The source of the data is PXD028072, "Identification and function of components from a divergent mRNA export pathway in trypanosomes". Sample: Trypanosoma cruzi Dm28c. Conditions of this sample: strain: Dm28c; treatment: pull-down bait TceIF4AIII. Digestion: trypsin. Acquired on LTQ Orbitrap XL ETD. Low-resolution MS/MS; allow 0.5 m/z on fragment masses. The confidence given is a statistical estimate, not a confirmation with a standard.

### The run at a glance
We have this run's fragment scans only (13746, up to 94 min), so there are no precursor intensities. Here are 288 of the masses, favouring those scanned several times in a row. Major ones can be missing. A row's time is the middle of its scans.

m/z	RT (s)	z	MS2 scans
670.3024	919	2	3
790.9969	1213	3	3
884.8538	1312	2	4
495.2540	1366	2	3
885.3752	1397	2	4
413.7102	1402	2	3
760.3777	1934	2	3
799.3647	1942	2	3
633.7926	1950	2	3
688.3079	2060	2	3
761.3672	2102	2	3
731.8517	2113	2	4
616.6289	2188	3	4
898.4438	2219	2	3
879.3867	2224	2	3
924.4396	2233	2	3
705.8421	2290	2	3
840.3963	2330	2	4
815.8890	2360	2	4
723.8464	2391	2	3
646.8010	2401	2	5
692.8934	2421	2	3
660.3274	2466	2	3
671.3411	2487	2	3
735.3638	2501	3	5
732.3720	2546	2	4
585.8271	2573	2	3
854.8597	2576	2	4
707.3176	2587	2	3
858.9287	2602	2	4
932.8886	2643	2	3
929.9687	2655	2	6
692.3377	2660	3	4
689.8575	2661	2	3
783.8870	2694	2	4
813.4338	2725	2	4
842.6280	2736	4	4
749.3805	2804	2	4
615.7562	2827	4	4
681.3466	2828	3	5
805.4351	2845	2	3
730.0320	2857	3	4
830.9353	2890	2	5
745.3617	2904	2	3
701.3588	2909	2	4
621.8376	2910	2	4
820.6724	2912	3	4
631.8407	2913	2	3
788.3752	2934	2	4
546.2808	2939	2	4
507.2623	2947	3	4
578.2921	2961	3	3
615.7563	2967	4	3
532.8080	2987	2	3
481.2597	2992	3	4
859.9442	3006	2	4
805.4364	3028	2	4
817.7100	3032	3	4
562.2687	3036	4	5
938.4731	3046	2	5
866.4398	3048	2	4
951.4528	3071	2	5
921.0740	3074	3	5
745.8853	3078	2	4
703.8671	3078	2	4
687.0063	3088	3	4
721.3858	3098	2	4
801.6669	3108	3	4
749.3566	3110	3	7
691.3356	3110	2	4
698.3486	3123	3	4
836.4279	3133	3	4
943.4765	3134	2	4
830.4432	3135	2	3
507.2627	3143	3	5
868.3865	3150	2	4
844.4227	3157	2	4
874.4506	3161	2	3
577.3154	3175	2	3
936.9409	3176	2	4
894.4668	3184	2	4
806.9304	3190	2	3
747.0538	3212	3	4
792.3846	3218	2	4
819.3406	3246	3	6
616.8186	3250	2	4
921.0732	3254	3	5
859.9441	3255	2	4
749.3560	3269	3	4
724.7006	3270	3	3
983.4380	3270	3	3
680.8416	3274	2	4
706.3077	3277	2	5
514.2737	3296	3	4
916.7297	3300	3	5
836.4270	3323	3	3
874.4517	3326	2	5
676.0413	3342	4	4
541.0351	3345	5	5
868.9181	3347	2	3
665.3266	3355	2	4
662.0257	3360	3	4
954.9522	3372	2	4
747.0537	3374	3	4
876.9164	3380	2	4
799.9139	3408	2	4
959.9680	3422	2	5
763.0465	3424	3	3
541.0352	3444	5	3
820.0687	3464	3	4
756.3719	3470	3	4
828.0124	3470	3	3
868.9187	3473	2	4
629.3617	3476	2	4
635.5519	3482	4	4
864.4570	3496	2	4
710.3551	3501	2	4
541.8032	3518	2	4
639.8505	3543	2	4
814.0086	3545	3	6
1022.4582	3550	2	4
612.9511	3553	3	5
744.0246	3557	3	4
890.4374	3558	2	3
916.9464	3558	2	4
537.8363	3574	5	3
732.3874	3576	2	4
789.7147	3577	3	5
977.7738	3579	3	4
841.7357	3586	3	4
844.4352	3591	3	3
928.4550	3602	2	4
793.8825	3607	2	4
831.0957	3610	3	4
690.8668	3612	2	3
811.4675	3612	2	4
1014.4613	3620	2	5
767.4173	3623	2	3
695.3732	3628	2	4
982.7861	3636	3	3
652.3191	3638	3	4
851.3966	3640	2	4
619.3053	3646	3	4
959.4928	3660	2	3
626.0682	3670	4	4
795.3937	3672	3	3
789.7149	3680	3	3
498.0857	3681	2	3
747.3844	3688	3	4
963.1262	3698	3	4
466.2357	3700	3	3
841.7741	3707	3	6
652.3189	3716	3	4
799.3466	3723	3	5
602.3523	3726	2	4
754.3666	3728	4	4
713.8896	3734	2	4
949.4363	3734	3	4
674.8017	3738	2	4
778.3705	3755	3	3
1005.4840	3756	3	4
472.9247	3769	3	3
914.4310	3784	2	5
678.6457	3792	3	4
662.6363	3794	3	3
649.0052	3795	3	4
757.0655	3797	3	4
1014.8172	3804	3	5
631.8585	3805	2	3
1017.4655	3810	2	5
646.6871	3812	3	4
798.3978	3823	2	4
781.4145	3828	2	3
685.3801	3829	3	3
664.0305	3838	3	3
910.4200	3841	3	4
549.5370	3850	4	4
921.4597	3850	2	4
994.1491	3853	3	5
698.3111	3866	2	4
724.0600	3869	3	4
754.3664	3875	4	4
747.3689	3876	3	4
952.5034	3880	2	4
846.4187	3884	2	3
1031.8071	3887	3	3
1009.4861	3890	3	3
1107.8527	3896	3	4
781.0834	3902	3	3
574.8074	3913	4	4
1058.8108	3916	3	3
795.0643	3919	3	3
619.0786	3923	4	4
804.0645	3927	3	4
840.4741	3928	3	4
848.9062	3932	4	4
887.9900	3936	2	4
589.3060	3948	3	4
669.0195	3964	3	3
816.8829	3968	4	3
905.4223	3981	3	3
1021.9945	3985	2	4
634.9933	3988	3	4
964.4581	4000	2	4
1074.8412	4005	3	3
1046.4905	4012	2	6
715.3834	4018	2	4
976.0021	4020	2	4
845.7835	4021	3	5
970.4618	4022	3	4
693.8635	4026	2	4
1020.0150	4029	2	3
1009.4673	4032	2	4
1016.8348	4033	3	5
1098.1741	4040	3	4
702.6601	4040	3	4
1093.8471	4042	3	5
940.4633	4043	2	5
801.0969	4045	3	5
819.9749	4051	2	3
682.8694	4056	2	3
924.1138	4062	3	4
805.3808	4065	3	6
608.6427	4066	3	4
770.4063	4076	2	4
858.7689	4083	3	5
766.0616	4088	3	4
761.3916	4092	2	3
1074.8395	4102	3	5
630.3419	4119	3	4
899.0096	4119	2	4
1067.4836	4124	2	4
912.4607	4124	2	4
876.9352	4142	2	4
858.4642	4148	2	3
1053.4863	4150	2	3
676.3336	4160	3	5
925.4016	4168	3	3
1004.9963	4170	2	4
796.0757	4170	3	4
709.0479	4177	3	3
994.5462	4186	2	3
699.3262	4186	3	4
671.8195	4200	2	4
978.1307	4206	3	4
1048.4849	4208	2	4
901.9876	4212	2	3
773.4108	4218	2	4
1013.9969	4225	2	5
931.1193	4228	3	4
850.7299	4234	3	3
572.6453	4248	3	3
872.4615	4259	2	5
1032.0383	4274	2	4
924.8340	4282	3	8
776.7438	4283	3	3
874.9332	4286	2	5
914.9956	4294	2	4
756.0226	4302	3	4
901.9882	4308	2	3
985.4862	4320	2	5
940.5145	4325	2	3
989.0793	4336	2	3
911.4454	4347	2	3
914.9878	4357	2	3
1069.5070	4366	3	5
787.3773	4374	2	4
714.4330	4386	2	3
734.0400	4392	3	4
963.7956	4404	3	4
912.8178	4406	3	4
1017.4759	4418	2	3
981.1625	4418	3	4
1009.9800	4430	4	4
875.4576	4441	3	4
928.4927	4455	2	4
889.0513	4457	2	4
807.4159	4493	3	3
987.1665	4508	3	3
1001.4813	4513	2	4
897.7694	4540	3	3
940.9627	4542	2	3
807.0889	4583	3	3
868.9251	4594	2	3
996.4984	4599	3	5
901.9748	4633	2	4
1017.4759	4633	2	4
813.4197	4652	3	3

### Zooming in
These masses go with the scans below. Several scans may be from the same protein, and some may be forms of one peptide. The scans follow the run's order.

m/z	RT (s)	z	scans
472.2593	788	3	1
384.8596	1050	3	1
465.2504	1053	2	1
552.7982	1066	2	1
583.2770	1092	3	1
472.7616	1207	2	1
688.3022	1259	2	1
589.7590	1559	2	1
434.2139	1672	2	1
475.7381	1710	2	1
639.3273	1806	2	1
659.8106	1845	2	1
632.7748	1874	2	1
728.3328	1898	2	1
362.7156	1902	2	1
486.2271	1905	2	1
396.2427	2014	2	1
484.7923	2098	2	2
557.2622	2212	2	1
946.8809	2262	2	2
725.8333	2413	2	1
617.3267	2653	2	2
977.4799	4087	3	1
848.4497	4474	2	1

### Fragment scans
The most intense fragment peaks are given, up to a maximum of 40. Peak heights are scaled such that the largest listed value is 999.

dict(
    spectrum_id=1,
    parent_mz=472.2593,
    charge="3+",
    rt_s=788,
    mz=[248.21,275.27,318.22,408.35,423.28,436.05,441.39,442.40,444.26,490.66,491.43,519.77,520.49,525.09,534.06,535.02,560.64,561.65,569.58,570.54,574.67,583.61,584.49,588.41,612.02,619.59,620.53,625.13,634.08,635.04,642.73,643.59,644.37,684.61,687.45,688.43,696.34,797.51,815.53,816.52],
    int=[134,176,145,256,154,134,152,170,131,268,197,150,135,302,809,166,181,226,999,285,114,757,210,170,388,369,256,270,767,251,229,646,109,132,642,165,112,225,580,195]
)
Peptide: unidentified

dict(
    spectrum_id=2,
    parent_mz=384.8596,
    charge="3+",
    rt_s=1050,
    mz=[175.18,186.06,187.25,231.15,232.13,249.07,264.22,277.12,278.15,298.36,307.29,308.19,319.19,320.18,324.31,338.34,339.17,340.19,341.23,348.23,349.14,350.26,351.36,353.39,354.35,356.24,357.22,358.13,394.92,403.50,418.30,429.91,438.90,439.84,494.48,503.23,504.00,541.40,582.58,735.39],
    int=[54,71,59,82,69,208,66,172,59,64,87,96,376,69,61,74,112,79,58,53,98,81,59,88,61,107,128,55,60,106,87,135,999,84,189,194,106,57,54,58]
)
Peptide: FEGKDASVSGR
How sure: 99%
Assignments:
175.18 y(1)
249.07 a(2)
277.12 b(2)
319.19 y(3)
418.30 y(4)
429.91 y(9)-H2O^2+
438.90 y(9)^2+
494.48 y(10)-H2O^2+
503.23 y(10)^2+
735.39 b(7)

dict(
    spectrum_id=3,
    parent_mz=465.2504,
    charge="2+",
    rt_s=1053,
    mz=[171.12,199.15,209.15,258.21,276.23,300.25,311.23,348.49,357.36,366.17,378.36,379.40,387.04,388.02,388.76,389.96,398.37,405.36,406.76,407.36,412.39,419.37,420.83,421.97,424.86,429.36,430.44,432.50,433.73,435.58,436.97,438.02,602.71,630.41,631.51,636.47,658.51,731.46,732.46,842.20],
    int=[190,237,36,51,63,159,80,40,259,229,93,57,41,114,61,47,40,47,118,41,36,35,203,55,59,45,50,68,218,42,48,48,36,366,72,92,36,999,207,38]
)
Peptide: VVTPQEEK
How sure: 98%
Assignments:
171.12 a(2)
199.15 b(2)
276.23 y(2)
300.25 b(3)
357.36 y(6)-H2O^2+
366.17 y(6)^2+
405.36 y(3)
406.76 y(7)-H2O^2+
630.41 y(5)
631.51 y(5) iso1
636.47 b(6)-H2O
731.46 y(6)
732.46 y(6) iso1

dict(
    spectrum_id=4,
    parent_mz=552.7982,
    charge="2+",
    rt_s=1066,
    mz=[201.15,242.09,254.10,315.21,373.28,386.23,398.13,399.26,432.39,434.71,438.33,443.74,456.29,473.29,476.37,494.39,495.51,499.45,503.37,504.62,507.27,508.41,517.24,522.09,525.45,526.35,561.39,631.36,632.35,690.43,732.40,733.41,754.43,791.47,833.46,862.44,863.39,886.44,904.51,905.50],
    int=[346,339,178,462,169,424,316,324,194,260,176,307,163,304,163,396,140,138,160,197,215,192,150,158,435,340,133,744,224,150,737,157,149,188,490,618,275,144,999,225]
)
Peptide: VTATTSASAPAK
How sure: 99%
Assignments:
201.15 b(2)
254.10 b(3)-H2O
315.21 y(3)
373.28 b(4)
386.23 y(4)
456.29 b(5)-H2O or y(5)-NH3
473.29 y(5)
503.37 y(11)^2+
561.39 b(6)
631.36 y(7)
632.35 b(7)
732.40 y(8)
733.41 y(8) iso1
833.46 y(9)
886.44 y(10)-H2O
904.51 y(10)
905.50 y(10) iso1

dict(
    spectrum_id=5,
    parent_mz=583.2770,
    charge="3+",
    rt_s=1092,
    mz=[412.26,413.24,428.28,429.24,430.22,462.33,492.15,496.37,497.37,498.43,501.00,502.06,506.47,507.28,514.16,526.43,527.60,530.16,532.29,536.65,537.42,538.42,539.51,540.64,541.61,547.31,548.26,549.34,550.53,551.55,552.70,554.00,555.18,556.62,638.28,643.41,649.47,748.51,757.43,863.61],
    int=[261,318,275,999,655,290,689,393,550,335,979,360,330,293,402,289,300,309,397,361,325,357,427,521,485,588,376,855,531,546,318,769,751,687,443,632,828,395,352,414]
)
Peptide: [Formyl]-RAEEENKDVSTTANR
How sure: 35%
Assignments:
412.26 y(11)^3+
496.37 y(9)^2+ or b(4)-H2O
501.00 b(8)^2+
643.41 b(5)
649.47 y(6)
748.51 y(7)
757.43 b(6)
863.61 y(8)

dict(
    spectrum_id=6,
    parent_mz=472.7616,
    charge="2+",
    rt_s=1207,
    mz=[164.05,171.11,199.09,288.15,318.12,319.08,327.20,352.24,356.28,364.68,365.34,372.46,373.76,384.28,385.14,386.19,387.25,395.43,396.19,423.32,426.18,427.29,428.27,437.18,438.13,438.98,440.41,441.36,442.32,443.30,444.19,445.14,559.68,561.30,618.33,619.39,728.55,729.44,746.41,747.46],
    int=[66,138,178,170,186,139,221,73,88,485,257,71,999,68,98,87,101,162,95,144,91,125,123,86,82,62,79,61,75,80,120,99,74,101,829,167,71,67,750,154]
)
Peptide: VVQGSGELR
How sure: 99%
Assignments:
171.11 a(2)
199.09 b(2)
288.15 y(2)
327.20 b(3)
364.68 y(7)-H2O^2+
373.76 y(7)^2+
384.28 b(4)
423.32 y(8)^2+
443.30 a(5)
561.30 y(5)
618.33 y(6)
619.39 y(6) iso1
746.41 y(7)
747.46 y(7) iso1

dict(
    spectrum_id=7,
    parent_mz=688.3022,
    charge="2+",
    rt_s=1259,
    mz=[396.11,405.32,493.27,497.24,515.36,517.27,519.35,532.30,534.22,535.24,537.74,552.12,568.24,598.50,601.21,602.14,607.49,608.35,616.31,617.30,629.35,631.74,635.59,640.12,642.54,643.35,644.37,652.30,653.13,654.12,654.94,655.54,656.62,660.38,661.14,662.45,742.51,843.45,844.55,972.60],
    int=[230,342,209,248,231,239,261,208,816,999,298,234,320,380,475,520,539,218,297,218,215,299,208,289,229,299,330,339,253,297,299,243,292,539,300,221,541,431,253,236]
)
Peptide: GSSATETSSYTER
How sure: 99%
Assignments:
405.32 y(3)
515.36 b(6)-H2O
568.24 y(4)
616.31 b(7)-H2O or y(11)^2+
655.54 y(5)
742.51 y(6)
843.45 y(7)
844.55 y(7) iso1
972.60 y(8)

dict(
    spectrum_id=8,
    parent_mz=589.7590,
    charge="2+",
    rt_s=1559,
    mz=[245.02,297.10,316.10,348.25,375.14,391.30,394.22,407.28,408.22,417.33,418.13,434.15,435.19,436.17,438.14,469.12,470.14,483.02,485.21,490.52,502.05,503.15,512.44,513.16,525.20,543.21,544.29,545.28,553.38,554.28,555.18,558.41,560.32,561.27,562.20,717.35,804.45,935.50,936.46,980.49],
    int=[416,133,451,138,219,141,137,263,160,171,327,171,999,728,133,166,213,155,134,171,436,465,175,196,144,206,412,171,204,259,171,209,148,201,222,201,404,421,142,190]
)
Peptide: NEMSDENIAR
How sure: 90%
Assignments:
375.14 b(3)
434.15 a(4)
560.32 b(5)-NH3
717.35 y(6)
804.45 y(7)
935.50 y(8)
936.46 y(8) iso1

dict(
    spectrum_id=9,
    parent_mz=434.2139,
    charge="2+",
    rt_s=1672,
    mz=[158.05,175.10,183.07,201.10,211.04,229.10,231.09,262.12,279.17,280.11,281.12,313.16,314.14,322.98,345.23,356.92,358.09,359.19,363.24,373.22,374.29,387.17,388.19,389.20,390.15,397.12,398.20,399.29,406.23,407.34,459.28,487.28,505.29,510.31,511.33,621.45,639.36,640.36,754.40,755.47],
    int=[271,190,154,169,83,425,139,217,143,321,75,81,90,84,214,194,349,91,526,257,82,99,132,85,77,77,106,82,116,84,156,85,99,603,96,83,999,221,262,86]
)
Peptide: LDEFTSR
How sure: 99%
Assignments:
175.10 y(1)
201.10 a(2)
211.04 b(2)-H2O
229.10 b(2)
262.12 y(2)
345.23 y(3)-H2O
358.09 b(3)
359.19 b(3) iso1
363.24 y(3)
487.28 b(4)-H2O
505.29 b(4)
510.31 y(4)
511.33 y(4) iso1
639.36 y(5)
640.36 y(5) iso1
754.40 y(6)
755.47 y(6) iso1

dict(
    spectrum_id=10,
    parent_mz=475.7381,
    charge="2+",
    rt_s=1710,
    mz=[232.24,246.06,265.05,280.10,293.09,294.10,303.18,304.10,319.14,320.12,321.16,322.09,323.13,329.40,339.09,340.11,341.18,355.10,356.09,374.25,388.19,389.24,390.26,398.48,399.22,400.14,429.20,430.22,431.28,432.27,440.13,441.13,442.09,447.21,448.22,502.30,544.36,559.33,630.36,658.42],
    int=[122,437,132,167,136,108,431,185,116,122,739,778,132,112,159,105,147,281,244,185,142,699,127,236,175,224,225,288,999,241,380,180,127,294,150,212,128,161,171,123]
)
Peptide: EYNLGAAGR
How sure: 99%
Assignments:
232.24 y(2)
265.05 a(2)
293.09 b(2)
303.18 y(3)
374.25 y(4)
389.24 b(3)-H2O
431.28 y(5)
432.27 y(5) iso1
502.30 b(4)-H2O
544.36 y(6)
559.33 b(5)-H2O
630.36 b(6)-H2O
658.42 y(7)

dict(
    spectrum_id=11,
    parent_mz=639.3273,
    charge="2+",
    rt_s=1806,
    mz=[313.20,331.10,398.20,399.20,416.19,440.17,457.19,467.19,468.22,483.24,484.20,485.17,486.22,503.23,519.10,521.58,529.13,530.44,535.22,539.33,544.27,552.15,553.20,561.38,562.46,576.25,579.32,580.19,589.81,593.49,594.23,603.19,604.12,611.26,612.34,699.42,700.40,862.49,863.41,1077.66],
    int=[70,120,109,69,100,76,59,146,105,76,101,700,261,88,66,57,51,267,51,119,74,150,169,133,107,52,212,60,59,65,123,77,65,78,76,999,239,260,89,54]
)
Peptide: VTSQYPADAVAR
How sure: 90%
Assignments:
398.20 b(4)-H2O
416.19 b(4) or y(4)
530.44 y(10)-H2O^2+
539.33 y(10)^2+
561.38 b(5)-H2O
579.32 b(5)
580.19 b(5) iso1
589.81 y(11)^2+
699.42 y(7)
700.40 y(7) iso1
862.49 y(8)
863.41 y(8) iso1
1077.66 y(10)

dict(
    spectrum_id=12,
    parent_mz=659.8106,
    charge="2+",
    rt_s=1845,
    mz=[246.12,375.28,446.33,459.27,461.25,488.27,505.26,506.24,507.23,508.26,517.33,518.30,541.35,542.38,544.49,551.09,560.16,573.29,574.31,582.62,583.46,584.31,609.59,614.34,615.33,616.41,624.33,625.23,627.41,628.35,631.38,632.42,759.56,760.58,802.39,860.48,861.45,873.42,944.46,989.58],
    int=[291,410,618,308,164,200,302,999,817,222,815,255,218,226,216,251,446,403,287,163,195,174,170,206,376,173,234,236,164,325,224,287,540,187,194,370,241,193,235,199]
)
Peptide: AEEETLEAAEAR
How sure: 99%
Assignments:
246.12 y(2)
375.28 y(3)
446.33 y(4)
459.27 b(4)
517.33 y(5)
518.30 y(5) iso1
542.38 b(5)-H2O
560.16 b(5) or y(10)^2+
624.33 y(11)^2+
759.56 y(7)
760.58 y(7) iso1
802.39 b(7)
860.48 y(8)
861.45 y(8) iso1
873.42 b(8)
944.46 b(9)
989.58 y(9)

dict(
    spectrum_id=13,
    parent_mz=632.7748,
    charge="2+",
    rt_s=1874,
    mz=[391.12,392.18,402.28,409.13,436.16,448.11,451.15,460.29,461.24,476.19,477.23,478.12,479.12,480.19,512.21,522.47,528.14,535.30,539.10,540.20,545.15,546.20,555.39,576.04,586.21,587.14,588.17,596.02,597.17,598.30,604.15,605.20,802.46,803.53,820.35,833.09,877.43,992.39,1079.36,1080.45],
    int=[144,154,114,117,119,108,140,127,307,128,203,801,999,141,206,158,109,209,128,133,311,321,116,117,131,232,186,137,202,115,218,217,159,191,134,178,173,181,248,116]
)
Peptide: NASDGWVSDDAK
How sure: 99%
Assignments:
448.11 y(4)
535.30 y(5)
540.20 y(10)^2+
576.04 y(11)^2+
802.46 y(7)-H2O
820.35 y(7)
877.43 y(8)
992.39 y(9)
1079.36 y(10)
1080.45 y(10) iso1

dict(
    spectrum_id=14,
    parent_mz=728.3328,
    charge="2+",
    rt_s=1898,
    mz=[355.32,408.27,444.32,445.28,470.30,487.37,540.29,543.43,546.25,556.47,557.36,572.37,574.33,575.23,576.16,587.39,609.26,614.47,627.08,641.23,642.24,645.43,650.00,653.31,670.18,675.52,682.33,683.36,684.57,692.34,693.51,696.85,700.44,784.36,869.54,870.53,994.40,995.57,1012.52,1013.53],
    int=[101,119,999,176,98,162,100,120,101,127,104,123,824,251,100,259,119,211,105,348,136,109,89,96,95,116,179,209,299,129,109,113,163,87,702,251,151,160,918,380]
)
Peptide: LDADGDPDNVPEKA
How sure: 90%
Assignments:
444.32 y(4)
445.28 y(4) iso1
543.43 y(5)
587.39 b(6)
614.47 y(12)^2+
869.54 y(8)
870.53 y(8) iso1
995.57 b(10)-NH3
1012.52 b(10)
1013.53 b(10) iso1

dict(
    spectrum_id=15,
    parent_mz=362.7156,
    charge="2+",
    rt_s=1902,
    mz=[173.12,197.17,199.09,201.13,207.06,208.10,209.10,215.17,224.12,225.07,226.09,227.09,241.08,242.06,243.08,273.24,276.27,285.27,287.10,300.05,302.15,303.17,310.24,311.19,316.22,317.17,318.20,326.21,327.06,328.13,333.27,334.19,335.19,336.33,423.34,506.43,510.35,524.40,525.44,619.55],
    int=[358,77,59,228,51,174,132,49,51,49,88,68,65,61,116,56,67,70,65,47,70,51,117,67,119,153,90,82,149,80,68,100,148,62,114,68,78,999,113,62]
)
Peptide: SLTPPPL
How sure: 80%
Assignments:
173.12 a(2)
201.13 b(2)
302.15 b(3)
326.21 y(3)
423.34 y(4)
524.40 y(5)
525.44 y(5) iso1

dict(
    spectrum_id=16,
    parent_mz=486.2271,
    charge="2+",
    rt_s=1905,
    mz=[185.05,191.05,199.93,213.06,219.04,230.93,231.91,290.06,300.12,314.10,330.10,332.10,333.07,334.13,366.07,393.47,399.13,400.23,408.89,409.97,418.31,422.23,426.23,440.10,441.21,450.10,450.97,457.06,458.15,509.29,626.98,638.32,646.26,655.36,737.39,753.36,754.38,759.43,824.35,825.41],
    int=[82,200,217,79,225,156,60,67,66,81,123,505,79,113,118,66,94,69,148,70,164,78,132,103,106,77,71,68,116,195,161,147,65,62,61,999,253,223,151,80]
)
Peptide: FADESFAGK
How sure: 99%
Assignments:
191.05 a(2)
219.04 b(2)
334.13 b(3)
422.23 y(4)
509.29 y(5)
638.32 y(6)
753.36 y(7)
754.38 y(7) iso1
824.35 y(8)

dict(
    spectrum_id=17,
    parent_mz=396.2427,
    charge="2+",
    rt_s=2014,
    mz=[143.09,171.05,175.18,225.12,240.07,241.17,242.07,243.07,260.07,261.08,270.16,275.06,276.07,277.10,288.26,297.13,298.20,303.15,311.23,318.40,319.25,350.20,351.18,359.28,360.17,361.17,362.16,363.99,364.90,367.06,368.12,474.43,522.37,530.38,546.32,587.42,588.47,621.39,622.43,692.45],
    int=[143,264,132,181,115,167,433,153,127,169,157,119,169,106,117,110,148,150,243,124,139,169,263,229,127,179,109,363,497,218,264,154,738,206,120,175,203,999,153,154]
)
Peptide: VAVYAIR
How sure: 99%
Assignments:
143.09 a(2)
171.05 b(2)
175.18 y(1)
242.07 a(3)
270.16 b(3)
288.26 y(2)
311.23 y(5)^2+
359.28 y(3)
522.37 y(4)
621.39 y(5)
622.43 y(5) iso1
692.45 y(6)

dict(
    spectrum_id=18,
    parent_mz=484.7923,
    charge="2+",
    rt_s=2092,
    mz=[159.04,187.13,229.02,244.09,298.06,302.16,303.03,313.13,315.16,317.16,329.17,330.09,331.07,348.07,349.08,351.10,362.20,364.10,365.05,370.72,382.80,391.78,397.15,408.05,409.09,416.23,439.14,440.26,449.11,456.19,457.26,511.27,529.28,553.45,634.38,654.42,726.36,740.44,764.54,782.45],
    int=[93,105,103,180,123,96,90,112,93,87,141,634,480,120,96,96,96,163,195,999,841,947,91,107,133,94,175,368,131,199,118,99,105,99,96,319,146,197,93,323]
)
Peptide: SVQTLPVPK
How sure: 99%
Assignments:
159.04 a(2)
187.13 b(2)
244.09 y(2)
298.06 b(3)-NH3
315.16 b(3)
391.78 y(7)^2+
416.23 b(4)
440.26 y(4)
511.27 b(5)-H2O
529.28 b(5)
553.45 y(5)
654.42 y(6)
782.45 y(7)

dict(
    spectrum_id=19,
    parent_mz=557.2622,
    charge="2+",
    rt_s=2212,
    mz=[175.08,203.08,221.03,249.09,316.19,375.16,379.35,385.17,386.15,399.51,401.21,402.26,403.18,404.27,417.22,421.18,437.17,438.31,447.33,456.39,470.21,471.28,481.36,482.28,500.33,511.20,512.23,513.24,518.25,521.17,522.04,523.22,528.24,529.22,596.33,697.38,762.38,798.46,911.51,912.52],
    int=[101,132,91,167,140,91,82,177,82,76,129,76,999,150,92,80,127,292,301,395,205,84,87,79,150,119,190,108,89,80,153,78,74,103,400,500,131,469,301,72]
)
Peptide: AMLTTGC[Carbamidomethyl]GFR
How sure: 99%
Assignments:
175.08 a(2) or y(1)
203.08 b(2)
316.19 b(3)
379.35 y(3)
417.22 b(4)
447.33 y(8)-H2O^2+
456.39 y(8)^2+
500.33 b(5)-H2O
518.25 b(5)
522.04 y(9)^2+
596.33 y(5)
697.38 y(6)
798.46 y(7)
911.51 y(8)
912.52 y(8) iso1

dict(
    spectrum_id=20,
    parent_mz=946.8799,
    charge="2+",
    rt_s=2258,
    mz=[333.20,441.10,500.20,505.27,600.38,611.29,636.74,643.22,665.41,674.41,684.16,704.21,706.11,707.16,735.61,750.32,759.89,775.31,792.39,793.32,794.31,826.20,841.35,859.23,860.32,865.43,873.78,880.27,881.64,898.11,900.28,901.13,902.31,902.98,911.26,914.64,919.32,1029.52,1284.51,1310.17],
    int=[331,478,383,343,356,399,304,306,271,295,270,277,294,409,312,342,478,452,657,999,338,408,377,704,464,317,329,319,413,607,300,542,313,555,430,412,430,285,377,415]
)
Peptide: no reliable match

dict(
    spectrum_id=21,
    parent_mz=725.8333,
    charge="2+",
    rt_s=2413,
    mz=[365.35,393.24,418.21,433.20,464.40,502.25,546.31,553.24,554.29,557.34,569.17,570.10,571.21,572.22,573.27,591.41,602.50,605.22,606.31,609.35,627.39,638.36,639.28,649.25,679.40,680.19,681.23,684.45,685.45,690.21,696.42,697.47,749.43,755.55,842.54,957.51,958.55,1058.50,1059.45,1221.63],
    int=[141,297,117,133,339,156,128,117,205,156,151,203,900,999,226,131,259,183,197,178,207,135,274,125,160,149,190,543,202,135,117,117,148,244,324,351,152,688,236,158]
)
Peptide: TGAYTDSAGYAFAR
How sure: 99%
Assignments:
393.24 y(3) or b(4)
464.40 y(4)
602.50 y(11)-H2O^2+
609.35 b(6)
627.39 y(5)
684.45 y(6)
685.45 y(6) iso1
696.42 b(7)
749.43 b(8)-H2O
755.55 y(7)
842.54 y(8)
957.51 y(9)
958.55 y(9) iso1
1058.50 y(10) or b(11)
1221.63 y(11)

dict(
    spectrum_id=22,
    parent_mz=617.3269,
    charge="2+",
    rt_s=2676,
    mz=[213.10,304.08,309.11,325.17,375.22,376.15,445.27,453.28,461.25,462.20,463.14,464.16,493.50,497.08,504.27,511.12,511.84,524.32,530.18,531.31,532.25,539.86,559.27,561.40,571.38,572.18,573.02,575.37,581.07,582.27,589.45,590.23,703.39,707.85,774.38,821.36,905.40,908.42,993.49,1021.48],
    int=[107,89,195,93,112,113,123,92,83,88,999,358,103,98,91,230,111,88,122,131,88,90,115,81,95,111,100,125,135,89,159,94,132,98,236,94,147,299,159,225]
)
Peptide: VLEAFDALAER
How sure: 90%
Assignments:
213.10 b(2)
304.08 y(2)
375.22 y(3)
559.27 y(5)
821.36 y(7)
1021.48 y(9)

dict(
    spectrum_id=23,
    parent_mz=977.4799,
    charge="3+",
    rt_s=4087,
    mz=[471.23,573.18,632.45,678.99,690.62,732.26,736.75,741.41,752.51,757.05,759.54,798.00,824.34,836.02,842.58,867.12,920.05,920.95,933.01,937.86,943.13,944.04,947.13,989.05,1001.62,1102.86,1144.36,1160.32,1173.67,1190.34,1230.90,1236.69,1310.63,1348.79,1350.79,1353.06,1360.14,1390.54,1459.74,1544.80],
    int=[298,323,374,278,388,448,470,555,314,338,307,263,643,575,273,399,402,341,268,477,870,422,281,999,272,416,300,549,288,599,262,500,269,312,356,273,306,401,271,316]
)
Peptide: no confident match

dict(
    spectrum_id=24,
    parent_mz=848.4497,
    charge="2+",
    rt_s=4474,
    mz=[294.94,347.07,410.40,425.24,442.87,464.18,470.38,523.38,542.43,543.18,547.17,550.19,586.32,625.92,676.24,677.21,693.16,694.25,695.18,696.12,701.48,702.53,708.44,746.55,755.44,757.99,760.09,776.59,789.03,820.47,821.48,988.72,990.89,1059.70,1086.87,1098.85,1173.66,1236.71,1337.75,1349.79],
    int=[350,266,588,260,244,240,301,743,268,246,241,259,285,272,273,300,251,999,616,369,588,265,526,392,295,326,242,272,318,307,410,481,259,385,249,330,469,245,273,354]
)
Peptide: [Gln->pyro-Glu]-QLNALNAELTNALAEK
How sure: 90%
Assignments:
410.40 b(4)
523.38 b(5)
708.44 b(7)
746.55 y(7)
820.47 b(8)-NH3
988.72 y(9)
1059.70 y(10)
1173.66 y(11)
1236.71 b(12)
1349.79 b(13)

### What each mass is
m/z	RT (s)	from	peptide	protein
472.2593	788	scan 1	unlabelled	-
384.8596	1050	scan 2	FEGKDASVSGR	Methyltransferase (A0A2V2USR8)
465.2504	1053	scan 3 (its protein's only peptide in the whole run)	VVTPQEEK	Nucleosome assembly protein-like protein (V5BUC1) (rests on one peptide)
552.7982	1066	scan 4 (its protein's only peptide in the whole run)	VTATTSASAPAK	25 kDa elongation factor 1-beta (P34827) (rests on one peptide)
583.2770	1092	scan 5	[Formyl]-RAEEENKDVSTTANR (only a guess)	Methyltransferase (A0A2V2USR8), if the peptide is right
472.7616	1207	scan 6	VVQGSGELR	Alkylglycerone-phosphate synthase (V5BCB2)
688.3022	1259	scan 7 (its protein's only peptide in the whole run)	GSSATETSSYTER	Uncharacterized protein (V5BCA8) (rests on one peptide)
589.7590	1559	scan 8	NEMSDENIAR	Eukaryotic translation initiation factor 3 subunit a (V5D8P7)
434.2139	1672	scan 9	LDEFTSR	a variant or close relative of FCABP
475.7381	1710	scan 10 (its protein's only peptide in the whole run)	EYNLGAAGR	phenylalanine--tRNA ligase (V5B123) (rests on one peptide)
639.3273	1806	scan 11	VTSQYPADAVAR	Alanine aminotransferase (V5BJS7)
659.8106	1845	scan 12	AEEETLEAAEAR	Alkylglycerone-phosphate synthase (V5BCB2)
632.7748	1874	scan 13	NASDGWVSDDAK	ARM-like helical domain-containing protein (V5BAD3)
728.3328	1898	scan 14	LDADGDPDNVPEKA	a variant or close relative of FCABP
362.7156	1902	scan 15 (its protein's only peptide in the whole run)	SLTPPPL (uncertain)	Uncharacterized protein (V5DFP8), if the peptide is right (rests on one peptide)
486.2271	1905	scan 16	FADESFAGK	CYP A
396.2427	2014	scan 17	VAVYAIR	ARM-like helical domain-containing protein (V5BAD3)
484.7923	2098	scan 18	SVQTLPVPK	Chaperone DNAJ protein (V5AY81)
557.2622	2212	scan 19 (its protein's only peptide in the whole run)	AMLTTGC[Carbamidomethyl]GFR	40S ribosomal protein S27 (V5BWH4) (rests on one peptide)
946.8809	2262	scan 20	unlabelled	-
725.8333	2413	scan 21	TGAYTDSAGYAFAR	Alanine aminotransferase (V5BJS7)
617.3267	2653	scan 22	VLEAFDALAER	Eukaryotic translation initiation factor 3 subunit a (V5D8P7)
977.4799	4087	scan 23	unlabelled	-
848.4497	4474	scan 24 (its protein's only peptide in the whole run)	[Gln->pyro-Glu]-QLNALNAELTNALAEK	Probable enoyl-CoA hydratase, mitochondrial (V5DTT7) (rests on one peptide)

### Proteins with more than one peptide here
- Scans 6 and 12: 2 peptides of Alkylglycerone-phosphate synthase (TCDM_06263, V5BCB2). These scans cover residues 53-61 and 582-593 of its 613 residues.
- Scans 8 and 22: 2 peptides of Eukaryotic translation initiation factor 3 subunit a (TCDM_08229, V5D8P7). These scans cover residues 406-415 and 509-519 of its 762 residues.
- Scans 9 and 14: 2 peptides of Flagellar calcium-binding protein (FCABP, P07749) or of its close relatives.
- Scans 11 and 21: 2 peptides of Alanine aminotransferase (TCDM_05026, V5BJS7). These scans cover residues 94-105 and 117-130 of its 500 residues.
- Scans 13 and 17: 2 peptides of ARM-like helical domain-containing protein (TCDM_01035, V5BAD3). These scans cover residues 758-764 and 1088-1099 of its 1106 residues.